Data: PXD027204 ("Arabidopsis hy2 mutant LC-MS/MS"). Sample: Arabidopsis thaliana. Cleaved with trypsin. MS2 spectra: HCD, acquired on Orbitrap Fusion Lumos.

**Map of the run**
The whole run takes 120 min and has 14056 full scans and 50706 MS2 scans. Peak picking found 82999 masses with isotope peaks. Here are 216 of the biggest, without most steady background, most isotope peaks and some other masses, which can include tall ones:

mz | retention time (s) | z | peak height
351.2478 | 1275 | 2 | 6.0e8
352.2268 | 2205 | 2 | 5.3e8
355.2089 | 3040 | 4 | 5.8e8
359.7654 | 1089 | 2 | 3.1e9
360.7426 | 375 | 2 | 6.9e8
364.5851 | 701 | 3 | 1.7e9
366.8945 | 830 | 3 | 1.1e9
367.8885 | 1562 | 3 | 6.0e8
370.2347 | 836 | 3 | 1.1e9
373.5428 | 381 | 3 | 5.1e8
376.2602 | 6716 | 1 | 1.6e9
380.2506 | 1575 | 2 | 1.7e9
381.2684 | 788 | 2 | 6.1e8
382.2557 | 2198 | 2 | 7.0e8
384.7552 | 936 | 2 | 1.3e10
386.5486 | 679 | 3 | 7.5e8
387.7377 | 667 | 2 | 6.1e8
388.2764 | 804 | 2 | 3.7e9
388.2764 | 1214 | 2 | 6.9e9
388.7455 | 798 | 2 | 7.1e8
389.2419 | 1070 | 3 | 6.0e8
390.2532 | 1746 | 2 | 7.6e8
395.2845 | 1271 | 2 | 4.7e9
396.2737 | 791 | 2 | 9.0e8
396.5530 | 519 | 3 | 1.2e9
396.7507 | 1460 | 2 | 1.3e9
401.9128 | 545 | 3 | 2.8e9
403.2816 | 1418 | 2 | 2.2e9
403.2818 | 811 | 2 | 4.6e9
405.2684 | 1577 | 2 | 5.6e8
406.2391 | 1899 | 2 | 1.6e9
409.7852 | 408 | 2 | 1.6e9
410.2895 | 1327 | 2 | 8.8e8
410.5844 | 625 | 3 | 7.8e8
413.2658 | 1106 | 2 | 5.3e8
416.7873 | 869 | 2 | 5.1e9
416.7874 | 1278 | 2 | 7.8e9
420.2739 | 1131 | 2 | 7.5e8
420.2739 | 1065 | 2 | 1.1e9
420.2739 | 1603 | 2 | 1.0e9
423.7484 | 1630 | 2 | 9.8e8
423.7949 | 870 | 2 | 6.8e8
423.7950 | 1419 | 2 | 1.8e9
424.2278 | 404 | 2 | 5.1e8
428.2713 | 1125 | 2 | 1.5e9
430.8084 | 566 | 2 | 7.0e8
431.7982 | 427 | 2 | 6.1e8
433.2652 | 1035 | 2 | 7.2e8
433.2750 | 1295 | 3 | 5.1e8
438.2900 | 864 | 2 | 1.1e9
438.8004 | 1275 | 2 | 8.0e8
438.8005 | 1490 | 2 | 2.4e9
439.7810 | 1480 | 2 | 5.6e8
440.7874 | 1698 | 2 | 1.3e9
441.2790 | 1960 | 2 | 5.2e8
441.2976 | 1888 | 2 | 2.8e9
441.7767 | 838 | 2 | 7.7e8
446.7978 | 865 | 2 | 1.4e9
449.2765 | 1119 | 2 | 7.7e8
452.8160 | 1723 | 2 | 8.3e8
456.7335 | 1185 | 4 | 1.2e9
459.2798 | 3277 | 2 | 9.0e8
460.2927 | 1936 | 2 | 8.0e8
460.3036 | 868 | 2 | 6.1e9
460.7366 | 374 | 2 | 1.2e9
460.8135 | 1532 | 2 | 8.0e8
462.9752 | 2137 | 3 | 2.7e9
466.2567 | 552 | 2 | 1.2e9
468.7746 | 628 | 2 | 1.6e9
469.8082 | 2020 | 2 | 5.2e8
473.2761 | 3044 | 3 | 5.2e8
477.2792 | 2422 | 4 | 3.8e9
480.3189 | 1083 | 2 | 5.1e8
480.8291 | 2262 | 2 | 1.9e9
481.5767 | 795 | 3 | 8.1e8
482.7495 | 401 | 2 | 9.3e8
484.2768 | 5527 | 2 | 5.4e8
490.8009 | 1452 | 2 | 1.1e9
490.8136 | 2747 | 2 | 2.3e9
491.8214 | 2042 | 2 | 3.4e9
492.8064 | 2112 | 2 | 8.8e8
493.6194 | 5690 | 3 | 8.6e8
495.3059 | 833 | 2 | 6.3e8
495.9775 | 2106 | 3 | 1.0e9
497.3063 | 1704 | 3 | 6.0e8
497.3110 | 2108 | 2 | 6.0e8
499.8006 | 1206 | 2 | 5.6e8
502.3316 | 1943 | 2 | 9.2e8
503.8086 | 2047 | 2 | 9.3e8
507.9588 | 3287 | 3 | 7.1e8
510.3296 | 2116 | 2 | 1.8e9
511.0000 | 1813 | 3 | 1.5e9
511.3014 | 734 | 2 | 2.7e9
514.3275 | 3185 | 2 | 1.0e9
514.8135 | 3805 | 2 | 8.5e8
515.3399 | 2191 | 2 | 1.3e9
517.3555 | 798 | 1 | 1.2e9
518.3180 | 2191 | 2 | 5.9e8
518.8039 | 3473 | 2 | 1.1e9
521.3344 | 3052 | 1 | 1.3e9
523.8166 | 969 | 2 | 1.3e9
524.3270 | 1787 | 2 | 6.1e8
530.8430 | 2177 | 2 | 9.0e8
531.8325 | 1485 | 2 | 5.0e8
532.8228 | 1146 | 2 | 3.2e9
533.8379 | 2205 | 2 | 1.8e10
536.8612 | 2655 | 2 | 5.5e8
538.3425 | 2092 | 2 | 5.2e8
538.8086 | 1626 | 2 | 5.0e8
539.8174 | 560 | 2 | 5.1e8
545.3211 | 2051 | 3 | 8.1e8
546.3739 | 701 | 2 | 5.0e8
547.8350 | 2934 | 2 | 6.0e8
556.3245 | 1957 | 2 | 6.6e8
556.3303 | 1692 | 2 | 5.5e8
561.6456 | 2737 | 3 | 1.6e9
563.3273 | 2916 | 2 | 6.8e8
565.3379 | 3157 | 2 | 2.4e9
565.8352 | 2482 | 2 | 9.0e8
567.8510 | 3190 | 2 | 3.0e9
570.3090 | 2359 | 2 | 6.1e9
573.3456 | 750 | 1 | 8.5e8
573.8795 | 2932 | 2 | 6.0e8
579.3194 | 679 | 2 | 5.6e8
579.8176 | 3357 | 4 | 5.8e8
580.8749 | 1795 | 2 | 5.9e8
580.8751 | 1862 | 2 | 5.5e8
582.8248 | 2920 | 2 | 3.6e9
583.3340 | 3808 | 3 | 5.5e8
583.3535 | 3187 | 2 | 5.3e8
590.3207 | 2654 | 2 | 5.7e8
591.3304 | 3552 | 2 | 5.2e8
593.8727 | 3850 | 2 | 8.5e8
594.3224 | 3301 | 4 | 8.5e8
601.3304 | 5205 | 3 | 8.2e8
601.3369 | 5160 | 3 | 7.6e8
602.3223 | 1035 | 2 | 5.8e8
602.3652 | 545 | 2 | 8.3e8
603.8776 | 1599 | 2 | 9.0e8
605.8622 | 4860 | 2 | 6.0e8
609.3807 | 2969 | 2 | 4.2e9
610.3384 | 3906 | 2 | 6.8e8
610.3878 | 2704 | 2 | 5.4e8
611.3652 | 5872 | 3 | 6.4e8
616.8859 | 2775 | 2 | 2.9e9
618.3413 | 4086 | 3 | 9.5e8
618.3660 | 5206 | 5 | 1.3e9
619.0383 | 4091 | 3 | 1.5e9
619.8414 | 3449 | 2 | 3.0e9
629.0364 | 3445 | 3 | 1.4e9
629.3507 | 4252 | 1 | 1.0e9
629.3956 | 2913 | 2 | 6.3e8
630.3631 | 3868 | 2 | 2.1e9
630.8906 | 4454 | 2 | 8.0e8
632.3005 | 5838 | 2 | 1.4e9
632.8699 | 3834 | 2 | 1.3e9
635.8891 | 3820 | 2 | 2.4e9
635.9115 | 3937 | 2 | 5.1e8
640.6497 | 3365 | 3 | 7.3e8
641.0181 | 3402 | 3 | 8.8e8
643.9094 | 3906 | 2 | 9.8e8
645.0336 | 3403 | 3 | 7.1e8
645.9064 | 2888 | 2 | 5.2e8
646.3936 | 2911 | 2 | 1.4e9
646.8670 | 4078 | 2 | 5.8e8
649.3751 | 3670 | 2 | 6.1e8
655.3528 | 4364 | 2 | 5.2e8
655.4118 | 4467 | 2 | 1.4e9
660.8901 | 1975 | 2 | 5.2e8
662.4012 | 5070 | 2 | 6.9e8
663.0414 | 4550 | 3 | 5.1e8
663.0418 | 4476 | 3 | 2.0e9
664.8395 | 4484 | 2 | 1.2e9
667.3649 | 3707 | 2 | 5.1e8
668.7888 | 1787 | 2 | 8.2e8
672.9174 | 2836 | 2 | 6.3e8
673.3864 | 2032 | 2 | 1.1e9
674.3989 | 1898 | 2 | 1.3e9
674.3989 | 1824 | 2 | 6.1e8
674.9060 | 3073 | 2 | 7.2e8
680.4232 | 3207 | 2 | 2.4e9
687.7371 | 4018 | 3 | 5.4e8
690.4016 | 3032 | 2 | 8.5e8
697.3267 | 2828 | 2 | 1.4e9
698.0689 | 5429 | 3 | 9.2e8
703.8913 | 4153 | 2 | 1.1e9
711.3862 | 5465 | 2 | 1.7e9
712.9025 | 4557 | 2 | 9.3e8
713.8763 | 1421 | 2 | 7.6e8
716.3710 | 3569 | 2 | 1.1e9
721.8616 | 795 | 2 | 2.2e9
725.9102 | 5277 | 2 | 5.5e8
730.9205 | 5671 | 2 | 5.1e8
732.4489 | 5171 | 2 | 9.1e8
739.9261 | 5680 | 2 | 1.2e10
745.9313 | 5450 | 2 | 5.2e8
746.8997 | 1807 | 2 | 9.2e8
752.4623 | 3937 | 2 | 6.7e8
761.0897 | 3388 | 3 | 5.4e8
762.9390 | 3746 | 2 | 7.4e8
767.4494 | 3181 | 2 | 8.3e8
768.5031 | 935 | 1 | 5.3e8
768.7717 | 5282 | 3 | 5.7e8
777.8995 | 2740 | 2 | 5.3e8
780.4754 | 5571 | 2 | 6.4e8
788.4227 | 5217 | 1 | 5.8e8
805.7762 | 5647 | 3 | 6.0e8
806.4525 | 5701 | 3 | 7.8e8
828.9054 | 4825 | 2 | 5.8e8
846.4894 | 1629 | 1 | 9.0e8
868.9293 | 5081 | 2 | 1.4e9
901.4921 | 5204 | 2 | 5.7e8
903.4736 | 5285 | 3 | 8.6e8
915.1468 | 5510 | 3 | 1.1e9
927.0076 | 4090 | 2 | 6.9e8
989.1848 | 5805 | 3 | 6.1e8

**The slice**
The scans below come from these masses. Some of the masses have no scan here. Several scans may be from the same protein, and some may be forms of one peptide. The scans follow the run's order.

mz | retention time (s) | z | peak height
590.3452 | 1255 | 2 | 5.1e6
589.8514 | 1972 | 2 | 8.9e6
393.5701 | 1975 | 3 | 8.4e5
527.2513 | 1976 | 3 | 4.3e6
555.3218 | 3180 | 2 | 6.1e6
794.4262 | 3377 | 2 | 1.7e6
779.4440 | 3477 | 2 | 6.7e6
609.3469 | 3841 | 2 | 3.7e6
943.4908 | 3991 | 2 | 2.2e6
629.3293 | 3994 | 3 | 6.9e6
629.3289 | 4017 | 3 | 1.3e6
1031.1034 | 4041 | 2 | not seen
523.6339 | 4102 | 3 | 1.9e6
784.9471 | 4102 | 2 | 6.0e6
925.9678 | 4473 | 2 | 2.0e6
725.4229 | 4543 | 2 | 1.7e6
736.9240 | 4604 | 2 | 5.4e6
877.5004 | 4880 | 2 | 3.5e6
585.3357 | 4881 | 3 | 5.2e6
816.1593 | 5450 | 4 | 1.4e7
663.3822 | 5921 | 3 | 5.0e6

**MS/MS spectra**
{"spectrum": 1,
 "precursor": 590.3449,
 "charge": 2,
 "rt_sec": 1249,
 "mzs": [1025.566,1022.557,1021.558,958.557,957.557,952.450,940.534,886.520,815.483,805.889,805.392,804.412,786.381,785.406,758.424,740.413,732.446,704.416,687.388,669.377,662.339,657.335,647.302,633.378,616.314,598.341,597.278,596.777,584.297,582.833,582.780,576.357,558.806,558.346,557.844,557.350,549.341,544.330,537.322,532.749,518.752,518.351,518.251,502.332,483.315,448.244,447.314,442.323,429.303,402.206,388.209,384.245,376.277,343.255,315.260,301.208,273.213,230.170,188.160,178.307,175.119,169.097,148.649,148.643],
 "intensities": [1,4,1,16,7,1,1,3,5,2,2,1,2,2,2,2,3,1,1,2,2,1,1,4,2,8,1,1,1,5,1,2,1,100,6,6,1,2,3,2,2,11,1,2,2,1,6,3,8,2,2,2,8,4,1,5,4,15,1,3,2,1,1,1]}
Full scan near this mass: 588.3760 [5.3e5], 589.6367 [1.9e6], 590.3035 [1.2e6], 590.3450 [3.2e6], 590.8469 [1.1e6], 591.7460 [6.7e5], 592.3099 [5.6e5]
Ranking:
#1 [TMT6plex]-AM[Oxidation]VDAAK[TMT6plex] 99%
From: 5-methyltetrahydropteroyltriglutamate--homocysteine methyltransferase 2 (MS2, Q9SRV5)
Fragment ions: 376.277 y1; 447.314 y2; 518.351 y3; 633.378 y4; 732.446 y5; 301.208 b1; 448.244 b2; 662.339 b4; 804.412 b6; 429.303 y2-H2O; 815.483 y6-CH4SO; 384.245 b2-CH4SO; 483.315 b3-CH4SO; 598.341 b4-CH4SO; 669.377 b5-CH4SO; 740.413 b6-CH4SO; 273.213 a1; 558.346 parent-CH4SO^2; 230.170 whole tag

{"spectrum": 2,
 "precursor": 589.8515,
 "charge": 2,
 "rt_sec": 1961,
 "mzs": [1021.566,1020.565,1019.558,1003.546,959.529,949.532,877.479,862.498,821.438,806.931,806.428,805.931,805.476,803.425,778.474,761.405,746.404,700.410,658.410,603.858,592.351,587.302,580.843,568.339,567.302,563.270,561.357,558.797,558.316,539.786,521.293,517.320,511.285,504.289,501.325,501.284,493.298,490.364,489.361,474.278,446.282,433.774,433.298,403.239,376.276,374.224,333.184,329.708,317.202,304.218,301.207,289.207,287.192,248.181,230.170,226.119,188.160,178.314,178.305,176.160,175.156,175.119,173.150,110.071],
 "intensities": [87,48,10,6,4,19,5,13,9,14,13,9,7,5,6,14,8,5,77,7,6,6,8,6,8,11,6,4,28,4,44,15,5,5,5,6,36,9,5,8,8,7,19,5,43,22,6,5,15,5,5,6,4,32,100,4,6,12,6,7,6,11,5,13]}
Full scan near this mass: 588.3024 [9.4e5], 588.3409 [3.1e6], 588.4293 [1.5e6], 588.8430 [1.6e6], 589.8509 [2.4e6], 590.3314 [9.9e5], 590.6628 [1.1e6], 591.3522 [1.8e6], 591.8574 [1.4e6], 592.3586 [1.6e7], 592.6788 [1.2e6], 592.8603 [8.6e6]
Ranking:
#1 [TMT6plex]-SGFPQGK[TMT6plex] 99%
From: 5-methyltetrahydropteroyltriglutamate--homocysteine methyltransferase 2 (MS2, Q9SRV5)
Fragment ions: 376.276 y1; 433.298 y2; 561.357 y3; 658.410 y4; 329.708 y4^2; 805.476 y5; 403.239 y5^2; 862.498 y6; 317.202 b1; 374.224 b2; 521.293 b3; 746.404 b5; 803.425 b6; 289.207 a1; 493.298 a3; 580.843 parent-H2O^2; 230.170 whole tag

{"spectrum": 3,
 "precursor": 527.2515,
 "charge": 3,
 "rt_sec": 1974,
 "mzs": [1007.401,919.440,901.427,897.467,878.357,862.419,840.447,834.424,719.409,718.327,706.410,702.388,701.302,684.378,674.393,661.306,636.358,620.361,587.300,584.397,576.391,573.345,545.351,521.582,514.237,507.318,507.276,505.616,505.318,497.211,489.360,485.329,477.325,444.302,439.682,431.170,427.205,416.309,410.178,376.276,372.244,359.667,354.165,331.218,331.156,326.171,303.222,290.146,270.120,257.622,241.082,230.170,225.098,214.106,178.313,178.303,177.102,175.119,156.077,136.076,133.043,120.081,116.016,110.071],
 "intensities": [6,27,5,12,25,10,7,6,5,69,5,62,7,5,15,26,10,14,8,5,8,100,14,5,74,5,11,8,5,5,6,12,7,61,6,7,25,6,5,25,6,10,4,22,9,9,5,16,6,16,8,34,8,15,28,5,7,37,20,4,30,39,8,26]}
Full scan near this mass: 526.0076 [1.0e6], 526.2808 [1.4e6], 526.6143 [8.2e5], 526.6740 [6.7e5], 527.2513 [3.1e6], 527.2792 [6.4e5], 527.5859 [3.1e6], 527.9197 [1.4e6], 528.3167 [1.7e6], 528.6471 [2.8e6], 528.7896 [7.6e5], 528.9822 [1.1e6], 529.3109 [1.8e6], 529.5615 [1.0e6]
Ranking:
#1 [TMT6plex]-TLEEC[Carbamidomethyl]GFSHDR 99%
From: Serine decarboxylase (SDC, Q9MA74)
Fragment ions: 175.119 y1; 290.146 y2; 427.205 y3; 214.106 y3^2; 514.237 y4; 257.622 y4^2; 661.306 y5; 331.156 y5^2; 718.327 y6; 359.667 y6^2; 878.357 y7; 439.682 y7^2; 1007.401 y8; 331.218 b1; 444.302 b2; 573.345 b3; 702.388 b4; 862.419 b5; 919.440 b6; 410.178 y3-NH3; 497.211 y4-NH3; 701.302 y6-NH3; 431.170 y7-NH3^2; 684.378 b4-H2O; 901.427 b6-H2O; 303.222 a1; 416.309 a2; 545.351 a3; 674.393 a4; 834.424 a5; 225.098 int. SH; 110.071 immonium H; 120.081 immonium F; 133.043 immonium C(cam); 230.170 whole tag

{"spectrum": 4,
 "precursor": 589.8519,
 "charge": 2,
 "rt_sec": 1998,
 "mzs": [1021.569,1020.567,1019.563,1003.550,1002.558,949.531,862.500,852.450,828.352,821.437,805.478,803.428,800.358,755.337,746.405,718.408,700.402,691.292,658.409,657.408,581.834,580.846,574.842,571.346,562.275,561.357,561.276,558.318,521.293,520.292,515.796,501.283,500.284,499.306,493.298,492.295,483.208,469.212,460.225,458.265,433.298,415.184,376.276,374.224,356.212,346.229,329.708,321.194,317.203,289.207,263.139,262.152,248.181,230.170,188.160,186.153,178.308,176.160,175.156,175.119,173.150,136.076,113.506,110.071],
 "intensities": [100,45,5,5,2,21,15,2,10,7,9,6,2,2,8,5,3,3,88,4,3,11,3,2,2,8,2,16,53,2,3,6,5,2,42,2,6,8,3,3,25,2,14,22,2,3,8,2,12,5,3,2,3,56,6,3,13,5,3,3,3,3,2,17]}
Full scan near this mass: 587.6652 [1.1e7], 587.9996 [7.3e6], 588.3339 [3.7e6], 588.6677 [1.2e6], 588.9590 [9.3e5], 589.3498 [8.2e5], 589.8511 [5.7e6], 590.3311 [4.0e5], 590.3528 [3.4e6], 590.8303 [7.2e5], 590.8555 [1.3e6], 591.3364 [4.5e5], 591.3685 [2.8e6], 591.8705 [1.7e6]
Same precursor as scan 2. Shared peaks include scan 2's b6, y1, y2, y3, y4, y4^2, y5 and y6.
Ranking:
#1 [TMT6plex]-SGFPQGK[TMT6plex] 99%
From: 5-methyltetrahydropteroyltriglutamate--homocysteine methyltransferase 2 (MS2, Q9SRV5)
Fragment ions: 376.276 y1; 433.298 y2; 561.357 y3; 658.409 y4; 329.708 y4^2; 805.478 y5; 862.500 y6; 317.203 b1; 374.224 b2; 521.293 b3; 746.405 b5; 803.428 b6; 321.194 y4-NH3^2; 356.212 b2-H2O; 289.207 a1; 346.229 a2; 493.298 a3; 718.408 a5; 580.846 parent-H2O^2; 230.170 whole tag

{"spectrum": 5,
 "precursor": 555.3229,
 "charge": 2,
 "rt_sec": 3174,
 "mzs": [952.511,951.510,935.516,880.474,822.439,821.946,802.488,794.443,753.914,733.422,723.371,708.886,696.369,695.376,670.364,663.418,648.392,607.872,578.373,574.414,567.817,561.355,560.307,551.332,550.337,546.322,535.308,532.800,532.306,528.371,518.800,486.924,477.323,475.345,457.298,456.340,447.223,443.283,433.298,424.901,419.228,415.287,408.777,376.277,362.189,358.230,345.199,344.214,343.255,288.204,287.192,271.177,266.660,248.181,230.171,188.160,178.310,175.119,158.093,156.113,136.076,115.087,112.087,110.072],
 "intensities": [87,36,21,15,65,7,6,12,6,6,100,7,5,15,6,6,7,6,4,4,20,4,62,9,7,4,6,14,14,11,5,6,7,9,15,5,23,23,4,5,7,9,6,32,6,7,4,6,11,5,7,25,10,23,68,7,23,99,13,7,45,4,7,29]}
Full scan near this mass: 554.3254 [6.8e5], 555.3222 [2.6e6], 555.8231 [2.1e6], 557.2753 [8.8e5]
Ranking:
#1 [TMT6plex]-GC[Carbamidomethyl]IYVLR 98%
From: Rab escort protein 1 (REP, Q8LLD4)
Fragment ions: 175.119 y1; 288.204 y2; 550.337 y4; 663.418 y5; 287.192 b1; 447.223 b2; 560.307 b3; 723.371 b4; 822.439 b5; 935.516 b6; 158.093 y1-NH3; 271.177 y2-NH3; 419.228 a2; 695.376 a4; 794.443 a5; 112.087 immonium R-NH3; 136.076 immonium Y; 230.171 whole tag

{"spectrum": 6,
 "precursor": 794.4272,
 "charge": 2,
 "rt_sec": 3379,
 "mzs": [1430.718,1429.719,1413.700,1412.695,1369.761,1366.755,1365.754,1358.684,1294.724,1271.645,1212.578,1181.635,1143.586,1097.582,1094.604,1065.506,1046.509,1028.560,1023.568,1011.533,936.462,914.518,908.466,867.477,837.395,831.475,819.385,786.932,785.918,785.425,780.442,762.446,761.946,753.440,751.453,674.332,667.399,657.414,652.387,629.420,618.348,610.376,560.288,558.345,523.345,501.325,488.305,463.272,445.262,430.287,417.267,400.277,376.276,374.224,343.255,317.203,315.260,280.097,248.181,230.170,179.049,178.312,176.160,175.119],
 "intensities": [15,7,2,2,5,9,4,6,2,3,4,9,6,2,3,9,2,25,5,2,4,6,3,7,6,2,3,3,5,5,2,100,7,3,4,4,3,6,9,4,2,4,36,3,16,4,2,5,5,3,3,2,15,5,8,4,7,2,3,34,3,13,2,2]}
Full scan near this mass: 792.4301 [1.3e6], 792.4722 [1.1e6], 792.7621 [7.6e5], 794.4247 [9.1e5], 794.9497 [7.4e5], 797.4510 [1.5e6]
Ranking:
#1 [TMT6plex]-SGAN[Deamidated]NYVEFK[TMT6plex] 99%
From: Rab escort protein 1 (REP, Q8LLD4)
Fragment ions: 376.276 y1; 523.345 y2; 652.387 y3; 751.453 y4; 914.518 y5; 1028.560 y6; 1143.586 y7; 1271.645 y9; 317.203 b1; 374.224 b2; 445.262 b3; 560.288 b4; 674.332 b5; 837.395 b6; 936.462 b7; 1065.506 b8; 1212.578 b9; 1011.533 y6-NH3; 819.385 b6-H2O; 417.267 a3; 908.466 a7; 785.425 parent-H2O^2; 785.918 parent-NH3^2; 230.170 whole tag

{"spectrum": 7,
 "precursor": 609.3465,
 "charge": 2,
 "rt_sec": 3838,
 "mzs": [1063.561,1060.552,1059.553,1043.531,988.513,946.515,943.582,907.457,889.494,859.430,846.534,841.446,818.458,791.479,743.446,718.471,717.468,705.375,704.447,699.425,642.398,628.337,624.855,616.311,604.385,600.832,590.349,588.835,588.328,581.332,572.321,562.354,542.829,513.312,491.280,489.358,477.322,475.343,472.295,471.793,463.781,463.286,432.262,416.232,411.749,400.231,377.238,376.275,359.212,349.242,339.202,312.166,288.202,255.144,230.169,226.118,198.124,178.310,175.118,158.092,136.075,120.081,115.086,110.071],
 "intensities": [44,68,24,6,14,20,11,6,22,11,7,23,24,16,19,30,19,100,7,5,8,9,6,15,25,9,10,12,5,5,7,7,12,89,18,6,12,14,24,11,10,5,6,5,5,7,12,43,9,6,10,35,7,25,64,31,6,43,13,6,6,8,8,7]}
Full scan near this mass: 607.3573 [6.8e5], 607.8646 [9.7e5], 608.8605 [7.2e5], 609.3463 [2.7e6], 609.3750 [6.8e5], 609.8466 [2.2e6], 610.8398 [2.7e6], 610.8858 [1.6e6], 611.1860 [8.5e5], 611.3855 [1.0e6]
Ranking:
#1 [TMT6plex]-FNVDLAGPR 99%
From: Rab escort protein 1 (REP, Q8LLD4)
Fragment ions: 175.118 y1; 400.231 y4; 513.312 y5; 628.337 y6; 841.446 y8; 377.238 b1; 491.280 b2; 590.349 b3; 705.375 b4; 818.458 b5; 889.494 b6; 946.515 b7; 158.092 y1-NH3; 255.144 y2-NH3; 312.166 y3-NH3; 349.242 a1; 463.286 a2; 562.354 a3; 600.832 parent-NH3^2; 226.118 int. AGP; 339.202 int. LAGP; 120.081 immonium F; 230.169 whole tag

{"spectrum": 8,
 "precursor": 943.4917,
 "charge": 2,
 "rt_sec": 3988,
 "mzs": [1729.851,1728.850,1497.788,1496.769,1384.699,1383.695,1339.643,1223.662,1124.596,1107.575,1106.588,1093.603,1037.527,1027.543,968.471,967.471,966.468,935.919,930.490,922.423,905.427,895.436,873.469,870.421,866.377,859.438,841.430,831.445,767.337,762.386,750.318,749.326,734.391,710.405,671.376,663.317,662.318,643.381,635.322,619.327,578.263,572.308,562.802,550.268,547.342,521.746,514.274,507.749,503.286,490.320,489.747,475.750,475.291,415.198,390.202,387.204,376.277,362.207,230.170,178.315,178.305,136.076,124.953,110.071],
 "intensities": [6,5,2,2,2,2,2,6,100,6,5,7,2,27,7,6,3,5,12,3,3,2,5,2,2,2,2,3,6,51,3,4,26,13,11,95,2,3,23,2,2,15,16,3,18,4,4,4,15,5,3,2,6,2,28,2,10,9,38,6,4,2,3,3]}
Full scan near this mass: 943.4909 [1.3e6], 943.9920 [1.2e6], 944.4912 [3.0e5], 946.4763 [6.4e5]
Ranking:
#1 [TMT6plex]-C[Carbamidomethyl]LC[Carbamidomethyl]VPPGYYGNK[TMT6plex] 99%
From: Gibberellin-regulated protein 4 (GASA4, P46690)
Fragment ions: 376.277 y1; 490.320 y2; 547.342 y3; 710.405 y4; 873.469 y5; 930.490 y6; 1027.543 y7; 514.274 y7^2; 1124.596 y8; 562.802 y8^2; 1223.662 y9; 1383.695 y10; 1496.769 y11; 390.202 b1; 503.286 b2; 663.317 b3; 762.386 b4; 859.438 b5; 1339.643 b9; 1107.575 y8-NH3; 841.430 b5-H2O; 362.207 a1; 475.291 a2; 635.322 a3; 734.391 a4; 831.445 a5; 415.198 int. PPGY; 578.263 int. PPGYY; 136.076 immonium Y; 230.170 whole tag; 1384.699 y10+i

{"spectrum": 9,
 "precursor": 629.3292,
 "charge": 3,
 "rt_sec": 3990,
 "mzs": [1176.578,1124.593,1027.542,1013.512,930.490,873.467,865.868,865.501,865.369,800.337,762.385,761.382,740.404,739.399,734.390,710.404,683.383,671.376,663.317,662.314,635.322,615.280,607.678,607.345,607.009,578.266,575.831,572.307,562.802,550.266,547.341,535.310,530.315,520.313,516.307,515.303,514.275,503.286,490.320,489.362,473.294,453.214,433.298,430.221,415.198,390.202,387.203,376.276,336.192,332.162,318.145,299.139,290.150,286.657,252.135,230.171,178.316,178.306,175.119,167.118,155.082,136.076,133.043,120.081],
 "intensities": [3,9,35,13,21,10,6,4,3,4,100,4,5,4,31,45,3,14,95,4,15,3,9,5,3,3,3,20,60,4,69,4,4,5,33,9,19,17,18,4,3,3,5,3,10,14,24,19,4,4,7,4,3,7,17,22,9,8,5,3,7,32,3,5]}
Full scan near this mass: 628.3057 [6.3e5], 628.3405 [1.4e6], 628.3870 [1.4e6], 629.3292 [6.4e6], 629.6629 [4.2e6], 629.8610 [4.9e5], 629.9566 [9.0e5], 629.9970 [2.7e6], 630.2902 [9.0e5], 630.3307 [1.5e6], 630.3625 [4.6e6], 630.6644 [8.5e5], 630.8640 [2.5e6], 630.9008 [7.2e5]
Same neutral mass as scan 8, at another charge and at about the same time. The peaks in common include that scan's y3, y4, y5, y6, y7, y7^2, y8 and y8^2.
Ranking:
#1 [TMT6plex]-C[Carbamidomethyl]LC[Carbamidomethyl]VPPGYYGNK[TMT6plex] 99%
From: Gibberellin-regulated protein 4 (GASA4, P46690)
Fragment ions: 376.276 y1; 490.320 y2; 547.341 y3; 710.404 y4; 873.467 y5; 930.490 y6; 1027.542 y7; 514.275 y7^2; 1124.593 y8; 562.802 y8^2; 390.202 b1; 503.286 b2; 663.317 b3; 762.385 b4; 1013.512 b7; 1176.578 b8; 473.294 y2-NH3; 530.315 y3-NH3; 635.322 a3; 734.390 a4; 155.082 int. PG; 252.135 int. PPG; 318.145 int. PGY; 415.198 int. PPGY; 578.266 int. PPGYY; 133.043 immonium C(cam); 136.076 immonium Y; 230.171 whole tag

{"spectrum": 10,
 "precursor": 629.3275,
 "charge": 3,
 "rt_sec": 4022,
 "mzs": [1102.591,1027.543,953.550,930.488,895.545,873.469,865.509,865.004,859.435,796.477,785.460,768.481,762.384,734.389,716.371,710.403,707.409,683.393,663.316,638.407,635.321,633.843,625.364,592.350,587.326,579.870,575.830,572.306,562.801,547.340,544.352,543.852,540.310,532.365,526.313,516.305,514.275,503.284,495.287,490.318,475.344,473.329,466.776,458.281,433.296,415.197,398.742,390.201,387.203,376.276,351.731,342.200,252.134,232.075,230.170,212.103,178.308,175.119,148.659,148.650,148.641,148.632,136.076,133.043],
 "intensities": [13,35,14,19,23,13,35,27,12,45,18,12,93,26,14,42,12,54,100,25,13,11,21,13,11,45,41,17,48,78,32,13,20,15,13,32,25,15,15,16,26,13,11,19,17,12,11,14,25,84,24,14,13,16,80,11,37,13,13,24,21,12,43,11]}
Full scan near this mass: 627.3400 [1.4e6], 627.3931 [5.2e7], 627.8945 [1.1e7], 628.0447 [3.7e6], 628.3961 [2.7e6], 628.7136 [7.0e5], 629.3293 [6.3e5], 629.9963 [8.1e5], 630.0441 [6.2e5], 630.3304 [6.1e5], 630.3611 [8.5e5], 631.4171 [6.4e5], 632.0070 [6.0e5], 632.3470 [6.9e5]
Same precursor as scan 9. Recurring here: that scan's y2, y3, y4, y5, y6, y7, y7^2 and y8^2.
Ranking:
#1 [TMT6plex]-C[Carbamidomethyl]LC[Carbamidomethyl]VPPGYYGNK[TMT6plex] 99%
From: Gibberellin-regulated protein 4 (GASA4, P46690)
Fragment ions: 376.276 y1; 490.318 y2; 547.340 y3; 710.403 y4; 873.469 y5; 930.488 y6; 1027.543 y7; 514.275 y7^2; 562.801 y8^2; 390.201 b1; 503.284 b2; 663.316 b3; 762.384 b4; 859.435 b5; 635.321 a3; 734.389 a4; 252.134 int. PPG; 415.197 int. PPGY; 133.043 immonium C(cam); 136.076 immonium Y; 230.170 whole tag

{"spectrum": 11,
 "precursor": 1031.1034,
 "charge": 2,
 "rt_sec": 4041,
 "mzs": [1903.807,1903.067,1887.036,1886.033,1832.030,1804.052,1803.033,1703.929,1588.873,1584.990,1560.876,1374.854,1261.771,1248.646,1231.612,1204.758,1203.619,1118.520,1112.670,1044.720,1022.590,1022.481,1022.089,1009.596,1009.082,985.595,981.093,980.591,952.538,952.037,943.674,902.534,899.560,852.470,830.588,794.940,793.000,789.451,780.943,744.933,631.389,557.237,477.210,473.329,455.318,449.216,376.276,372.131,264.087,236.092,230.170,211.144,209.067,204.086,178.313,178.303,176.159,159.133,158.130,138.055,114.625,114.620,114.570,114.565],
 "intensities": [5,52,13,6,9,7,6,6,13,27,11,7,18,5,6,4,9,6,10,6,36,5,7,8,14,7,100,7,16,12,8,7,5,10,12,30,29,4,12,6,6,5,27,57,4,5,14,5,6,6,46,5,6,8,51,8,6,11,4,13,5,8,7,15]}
Ranking: none found

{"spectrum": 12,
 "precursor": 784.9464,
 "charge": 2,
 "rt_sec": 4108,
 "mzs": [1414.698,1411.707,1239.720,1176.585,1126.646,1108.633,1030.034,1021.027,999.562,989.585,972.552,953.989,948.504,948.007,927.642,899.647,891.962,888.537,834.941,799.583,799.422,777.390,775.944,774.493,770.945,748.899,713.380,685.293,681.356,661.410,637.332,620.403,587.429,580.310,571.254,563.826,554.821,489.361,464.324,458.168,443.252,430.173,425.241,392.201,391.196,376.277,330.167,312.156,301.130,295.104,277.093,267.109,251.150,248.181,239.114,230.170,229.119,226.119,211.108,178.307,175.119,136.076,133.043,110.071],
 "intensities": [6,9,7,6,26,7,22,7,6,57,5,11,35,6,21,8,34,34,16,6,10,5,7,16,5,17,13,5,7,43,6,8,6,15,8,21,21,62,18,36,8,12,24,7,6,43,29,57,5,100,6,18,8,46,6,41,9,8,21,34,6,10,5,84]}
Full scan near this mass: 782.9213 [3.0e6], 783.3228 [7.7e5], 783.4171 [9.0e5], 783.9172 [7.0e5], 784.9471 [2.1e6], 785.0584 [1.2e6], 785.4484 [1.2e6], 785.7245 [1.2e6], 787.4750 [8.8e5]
Ranking:
#1 [Acetyl]-SVTLHTNLGDIK[TMT6plex] 99%
From: Peptidyl-prolyl cis-trans isomerase CYP18-1 (CYP18-1, Q9LPC7)
Fragment ions: 376.277 y1; 489.361 y2; 661.410 y4; 774.493 y5; 888.537 y6; 989.585 y7; 1126.646 y8; 563.826 y8^2; 1239.720 y9; 229.119 b2; 330.167 b3; 443.252 b4; 580.310 b5; 681.356 b6; 972.552 y7-NH3; 1108.633 y8-H2O; 554.821 y8-H2O^2; 211.108 b2-H2O; 312.156 b3-H2O; 425.241 b4-H2O; 777.390 b7-H2O; 1176.585 b11-NH3; 775.944 parent-H2O^2; 239.114 int. HT; 251.150 int. LH; 110.071 immonium H; 230.170 whole tag

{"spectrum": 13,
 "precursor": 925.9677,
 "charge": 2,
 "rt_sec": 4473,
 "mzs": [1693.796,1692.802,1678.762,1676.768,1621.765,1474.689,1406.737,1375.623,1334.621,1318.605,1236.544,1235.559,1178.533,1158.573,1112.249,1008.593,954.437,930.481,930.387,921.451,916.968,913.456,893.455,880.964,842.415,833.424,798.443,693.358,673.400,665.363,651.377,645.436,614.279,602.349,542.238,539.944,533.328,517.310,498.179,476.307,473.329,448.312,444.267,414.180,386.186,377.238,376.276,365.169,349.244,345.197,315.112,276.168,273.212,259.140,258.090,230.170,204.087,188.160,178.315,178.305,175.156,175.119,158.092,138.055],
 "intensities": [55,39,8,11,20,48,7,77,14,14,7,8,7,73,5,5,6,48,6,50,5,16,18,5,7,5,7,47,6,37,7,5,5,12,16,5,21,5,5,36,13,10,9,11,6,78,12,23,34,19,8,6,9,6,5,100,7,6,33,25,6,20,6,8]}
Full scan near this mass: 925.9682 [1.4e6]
Ranking:
#1 [TMT6plex]-FVGC[Carbamidomethyl]PMPC[Carbamidomethyl]GVQITR 99%
From: Serine decarboxylase (SDC, Q9MA74)
Fragment ions: 175.119 y1; 276.168 y2; 517.310 y4; 673.400 y6; 833.424 y7; 930.481 y8; 1158.573 y10; 1318.605 y11; 1375.623 y12; 1474.689 y13; 377.238 b1; 476.307 b2; 533.328 b3; 693.358 b4; 921.451 b6; 1178.533 b8; 1235.559 b9; 1334.621 b10; 158.092 y1-NH3; 259.140 y2-NH3; 913.456 y8-NH3; 349.244 a1; 448.312 a2; 665.363 a4; 893.455 a6; 916.968 parent-H2O^2; 258.090 int. C[Carbamidomethyl]P; 315.112 int. GC[Carbamidomethyl]P; 414.180 int. VGC[Carbamidomethyl]P; 542.238 int. PC[Carbamidomethyl]GVQ; 230.170 whole tag

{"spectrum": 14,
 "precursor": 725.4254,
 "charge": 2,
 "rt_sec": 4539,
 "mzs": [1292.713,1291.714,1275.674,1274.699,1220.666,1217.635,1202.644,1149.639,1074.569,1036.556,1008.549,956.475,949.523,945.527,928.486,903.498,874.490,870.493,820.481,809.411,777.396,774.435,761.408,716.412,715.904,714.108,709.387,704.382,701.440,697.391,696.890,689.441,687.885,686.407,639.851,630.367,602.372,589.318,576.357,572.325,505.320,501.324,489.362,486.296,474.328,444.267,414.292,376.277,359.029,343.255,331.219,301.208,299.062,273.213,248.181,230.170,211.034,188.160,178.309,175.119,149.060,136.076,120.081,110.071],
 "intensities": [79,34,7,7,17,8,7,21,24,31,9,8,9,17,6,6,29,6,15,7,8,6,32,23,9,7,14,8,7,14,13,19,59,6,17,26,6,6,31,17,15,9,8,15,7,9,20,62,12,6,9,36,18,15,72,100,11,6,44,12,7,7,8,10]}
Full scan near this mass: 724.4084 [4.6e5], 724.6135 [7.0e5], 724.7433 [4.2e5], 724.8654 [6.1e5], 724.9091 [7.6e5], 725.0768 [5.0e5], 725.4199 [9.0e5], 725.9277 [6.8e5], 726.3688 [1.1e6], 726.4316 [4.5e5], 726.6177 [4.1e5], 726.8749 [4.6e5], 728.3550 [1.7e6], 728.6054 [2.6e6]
Ranking:
#1 [TMT6plex]-ALSEMIAEK[TMT6plex] 99%
From: Low-temperature-induced 65 kDa protein (LTI65, Q04980)
Fragment ions: 376.277 y1; 505.320 y2; 576.357 y3; 689.441 y4; 820.481 y5; 949.523 y6; 1036.556 y7; 1149.639 y8; 301.208 b1; 414.292 b2; 501.324 b3; 630.367 b4; 761.408 b5; 874.490 b6; 945.527 b7; 1074.569 b8; 273.213 a1; 602.372 a4; 716.412 parent-H2O^2; 230.170 whole tag

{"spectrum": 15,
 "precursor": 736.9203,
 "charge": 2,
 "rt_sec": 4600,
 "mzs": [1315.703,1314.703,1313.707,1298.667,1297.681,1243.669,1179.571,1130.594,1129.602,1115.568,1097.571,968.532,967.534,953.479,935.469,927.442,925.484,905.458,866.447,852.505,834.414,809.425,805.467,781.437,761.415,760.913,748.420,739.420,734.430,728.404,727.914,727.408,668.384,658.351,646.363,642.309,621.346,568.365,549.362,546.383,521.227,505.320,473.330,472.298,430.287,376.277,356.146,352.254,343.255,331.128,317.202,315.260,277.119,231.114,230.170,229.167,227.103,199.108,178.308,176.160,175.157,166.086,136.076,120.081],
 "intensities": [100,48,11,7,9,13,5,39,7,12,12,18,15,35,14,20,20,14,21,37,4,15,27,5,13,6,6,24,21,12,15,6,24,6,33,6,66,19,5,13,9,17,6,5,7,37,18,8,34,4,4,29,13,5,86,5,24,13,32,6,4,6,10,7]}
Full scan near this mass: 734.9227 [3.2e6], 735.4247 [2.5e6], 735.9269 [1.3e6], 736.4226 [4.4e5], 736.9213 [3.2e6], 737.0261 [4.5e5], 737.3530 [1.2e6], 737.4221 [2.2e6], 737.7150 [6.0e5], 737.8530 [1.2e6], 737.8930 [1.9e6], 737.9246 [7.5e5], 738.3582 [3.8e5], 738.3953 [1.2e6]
Ranking:
#1 [TMT6plex]-IYDLAYEK[TMT6plex] 90%
From: Probable inactive ATP-dependent zinc metalloprotease FTSHI 5, chloroplastic (FTSHI5, F4J3N2)
Fragment ions: 376.277 y1; 505.320 y2; 668.384 y3; 739.420 y4; 852.505 y5; 967.534 y6; 1130.594 y7; 343.255 b1; 621.346 b3; 734.430 b4; 805.467 b5; 968.532 b6; 1097.571 b7; 315.260 a1; 727.914 parent-H2O^2; 136.076 immonium Y; 230.170 whole tag

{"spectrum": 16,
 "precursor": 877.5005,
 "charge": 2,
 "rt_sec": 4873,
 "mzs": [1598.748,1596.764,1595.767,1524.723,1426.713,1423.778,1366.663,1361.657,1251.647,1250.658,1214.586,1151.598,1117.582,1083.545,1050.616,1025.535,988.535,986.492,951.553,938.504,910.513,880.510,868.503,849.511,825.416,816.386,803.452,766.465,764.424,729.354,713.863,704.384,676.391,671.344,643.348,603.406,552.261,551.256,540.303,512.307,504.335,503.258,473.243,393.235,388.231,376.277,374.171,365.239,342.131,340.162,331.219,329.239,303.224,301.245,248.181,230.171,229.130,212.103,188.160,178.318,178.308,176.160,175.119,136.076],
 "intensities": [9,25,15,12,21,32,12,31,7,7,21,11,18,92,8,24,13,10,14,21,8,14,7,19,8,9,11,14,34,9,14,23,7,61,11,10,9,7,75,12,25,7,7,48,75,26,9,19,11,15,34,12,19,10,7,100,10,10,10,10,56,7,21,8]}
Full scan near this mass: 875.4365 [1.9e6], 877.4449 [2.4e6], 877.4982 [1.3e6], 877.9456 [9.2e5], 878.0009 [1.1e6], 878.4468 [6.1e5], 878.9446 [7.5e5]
Ranking:
#1 [TMT6plex]-TPFEVANYVQK[TMT6plex] 99%
From: Glycerol-3-phosphate 2-O-acyltransferase 4 (GPAT4, Q9LMM0)
Fragment ions: 376.277 y1; 504.335 y2; 603.406 y3; 766.465 y4; 880.510 y5; 951.553 y6; 1050.616 y7; 1423.778 y10; 331.219 b1; 704.384 b4; 803.452 b5; 988.535 b7; 1151.598 b8; 1250.658 b9; 303.224 a1; 676.391 a4; 868.503 parent-H2O^2; 374.171 int. PFE; 473.243 int. PFEV; 136.076 immonium Y; 230.171 whole tag
Another precursor seems to contribute: [TMT6plex]-YFMPGLSPEDAAAR, charge 2, m/z 877.45; its peaks: 175.119 y1; 388.231 y4; 503.258 y5; 540.303 b2; 671.344 b3; 729.354 y7; 816.386 y8; 825.416 b5; 938.504 b6; 986.492 y10; 1025.535 b7; 1083.545 y11; 1214.586 y12; 1361.657 y13; 1366.663 b10

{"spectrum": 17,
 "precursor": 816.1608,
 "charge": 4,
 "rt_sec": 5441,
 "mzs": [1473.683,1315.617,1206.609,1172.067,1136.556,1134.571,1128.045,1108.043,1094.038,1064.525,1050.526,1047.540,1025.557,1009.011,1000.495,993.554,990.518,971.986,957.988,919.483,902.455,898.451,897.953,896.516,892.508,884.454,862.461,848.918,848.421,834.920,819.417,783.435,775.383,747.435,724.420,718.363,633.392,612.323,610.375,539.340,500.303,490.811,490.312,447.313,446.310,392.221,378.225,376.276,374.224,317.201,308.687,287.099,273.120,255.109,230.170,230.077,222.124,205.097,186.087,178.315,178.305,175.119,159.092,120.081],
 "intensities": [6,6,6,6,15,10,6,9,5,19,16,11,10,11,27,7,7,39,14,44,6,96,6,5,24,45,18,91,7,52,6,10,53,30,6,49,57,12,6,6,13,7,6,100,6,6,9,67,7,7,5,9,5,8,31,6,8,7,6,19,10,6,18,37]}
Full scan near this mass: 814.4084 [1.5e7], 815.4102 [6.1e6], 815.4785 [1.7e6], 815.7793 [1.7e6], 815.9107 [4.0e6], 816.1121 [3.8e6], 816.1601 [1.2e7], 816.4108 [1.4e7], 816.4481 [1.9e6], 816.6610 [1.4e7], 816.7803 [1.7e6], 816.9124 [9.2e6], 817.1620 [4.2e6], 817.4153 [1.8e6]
Ranking: none found
Several fragments fit a peptide of similar m/z: [TMT6plex]-GVNPWIEVDGGVTPANAYK[TMT6plex], charge 3, m/z 815.78; its peaks: 376.276 y1; 500.303 b3; 539.340 y2; 610.375 y3; 724.420 y4; 783.435 b5; 892.508 y6; 896.516 b6; 993.554 y7; 1025.557 b7

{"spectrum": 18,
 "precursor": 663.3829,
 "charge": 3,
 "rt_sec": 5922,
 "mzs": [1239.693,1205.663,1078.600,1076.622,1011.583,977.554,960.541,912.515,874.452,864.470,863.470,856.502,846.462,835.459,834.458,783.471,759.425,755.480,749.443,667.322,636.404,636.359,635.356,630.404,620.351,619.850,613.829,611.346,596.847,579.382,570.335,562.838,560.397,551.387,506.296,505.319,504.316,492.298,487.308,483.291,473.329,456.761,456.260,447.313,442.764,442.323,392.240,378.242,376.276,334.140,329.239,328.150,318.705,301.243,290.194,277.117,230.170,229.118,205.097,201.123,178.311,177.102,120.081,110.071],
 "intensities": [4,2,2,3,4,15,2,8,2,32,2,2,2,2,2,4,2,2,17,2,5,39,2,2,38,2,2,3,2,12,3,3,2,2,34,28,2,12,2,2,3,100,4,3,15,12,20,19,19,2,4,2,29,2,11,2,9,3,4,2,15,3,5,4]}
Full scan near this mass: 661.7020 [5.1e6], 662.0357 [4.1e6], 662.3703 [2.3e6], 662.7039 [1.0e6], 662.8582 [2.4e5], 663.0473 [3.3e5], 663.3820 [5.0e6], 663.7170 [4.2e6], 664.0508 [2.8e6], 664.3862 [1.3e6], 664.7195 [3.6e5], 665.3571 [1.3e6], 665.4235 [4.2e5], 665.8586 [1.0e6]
Ranking:
#1 [TMT6plex]-VIHGFEVLDIMEK[TMT6plex] 99%
From: Peptidyl-prolyl cis-trans isomerase CYP18-1 (CYP18-1, Q9LPC7)
Fragment ions: 376.276 y1; 505.319 y2; 636.359 y3; 749.443 y4; 864.470 y5; 977.554 y6; 1076.622 y7; 1205.663 y8; 329.239 b1; 442.323 b2; 579.382 b3; 290.194 b3^2; 636.404 b4; 318.705 b4^2; 783.471 b5; 392.240 b5^2; 912.515 b6; 456.761 b6^2; 1011.583 b7; 506.296 b7^2; 562.838 b8^2; 1239.693 b9; 620.351 b9^2; 487.308 y2-H2O; 846.462 y5-H2O; 611.346 b9-H2O^2; 301.243 a1; 551.387 a3; 755.480 a5; 177.102 int. GF-CO; 201.123 int. EV-CO; 205.097 int. GF; 229.118 int. EV; 277.117 int. FE; 334.140 int. GFE; 110.071 immonium H; 120.081 immonium F; 230.170 whole tag

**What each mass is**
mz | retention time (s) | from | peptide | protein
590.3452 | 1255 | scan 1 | [TMT6plex]-AM[Oxidation]VDAAK[TMT6plex] | MS2
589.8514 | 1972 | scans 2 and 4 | [TMT6plex]-SGFPQGK[TMT6plex] | MS2
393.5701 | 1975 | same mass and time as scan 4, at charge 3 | [TMT6plex]-SGFPQGK[TMT6plex] | MS2
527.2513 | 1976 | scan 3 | [TMT6plex]-TLEEC[Carbamidomethyl]GFSHDR | SDC
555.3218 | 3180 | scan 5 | [TMT6plex]-GC[Carbamidomethyl]IYVLR | REP
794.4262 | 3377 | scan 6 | [TMT6plex]-SGAN[Deamidated]NYVEFK[TMT6plex] | REP
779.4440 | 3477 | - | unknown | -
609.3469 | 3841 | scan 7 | [TMT6plex]-FNVDLAGPR | REP
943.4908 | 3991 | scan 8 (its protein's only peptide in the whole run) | [TMT6plex]-C[Carbamidomethyl]LC[Carbamidomethyl]VPPGYYGNK[TMT6plex] | GASA4 (rests on one peptide)
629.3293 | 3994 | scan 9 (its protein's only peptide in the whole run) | [TMT6plex]-C[Carbamidomethyl]LC[Carbamidomethyl]VPPGYYGNK[TMT6plex] | GASA4 (rests on one peptide)
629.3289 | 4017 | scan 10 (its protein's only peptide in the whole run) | [TMT6plex]-C[Carbamidomethyl]LC[Carbamidomethyl]VPPGYYGNK[TMT6plex] | GASA4 (rests on one peptide)
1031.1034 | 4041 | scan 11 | unknown | -
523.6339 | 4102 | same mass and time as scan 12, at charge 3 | [Acetyl]-SVTLHTNLGDIK[TMT6plex] | CYP18-1
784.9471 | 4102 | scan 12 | [Acetyl]-SVTLHTNLGDIK[TMT6plex] | CYP18-1
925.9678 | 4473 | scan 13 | [TMT6plex]-FVGC[Carbamidomethyl]PMPC[Carbamidomethyl]GVQITR | SDC
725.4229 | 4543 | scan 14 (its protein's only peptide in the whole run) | [TMT6plex]-ALSEMIAEK[TMT6plex] | LTI65 (rests on one peptide)
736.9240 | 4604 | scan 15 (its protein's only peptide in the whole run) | [TMT6plex]-IYDLAYEK[TMT6plex] | FTSHI5 (rests on one peptide)
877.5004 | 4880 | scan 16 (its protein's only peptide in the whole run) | [TMT6plex]-TPFEVANYVQK[TMT6plex] | GPAT4 (rests on one peptide)
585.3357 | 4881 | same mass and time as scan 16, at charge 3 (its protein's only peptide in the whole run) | [TMT6plex]-TPFEVANYVQK[TMT6plex] | GPAT4 (rests on one peptide)
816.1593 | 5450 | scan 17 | unknown | -
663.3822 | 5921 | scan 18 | [TMT6plex]-VIHGFEVLDIMEK[TMT6plex] | CYP18-1

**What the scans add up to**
- Scans 1, 2 and 4: 2 peptides of 5-methyltetrahydropteroyltriglutamate--homocysteine methyltransferase 2 (MS2, Q9SRV5). These scans cover residues 280-286 and 749-755 of its 765 residues.
- Scans 3 and 13: 2 peptides of Serine decarboxylase (SDC, Q9MA74). These scans cover residues 266-276 and 315-328 of its 482 residues.
- Scans 5, 6 and 7: 3 peptides of Rab escort protein 1 (REP, Q8LLD4). These scans cover residues 120-128, 143-152 and 310-316 of its 563 residues.
- Scans 12 and 18: 2 peptides of Peptidyl-prolyl cis-trans isomerase CYP18-1 (CYP18-1, Q9LPC7). These scans cover residues 2-13 and 121-133 of its 160 residues.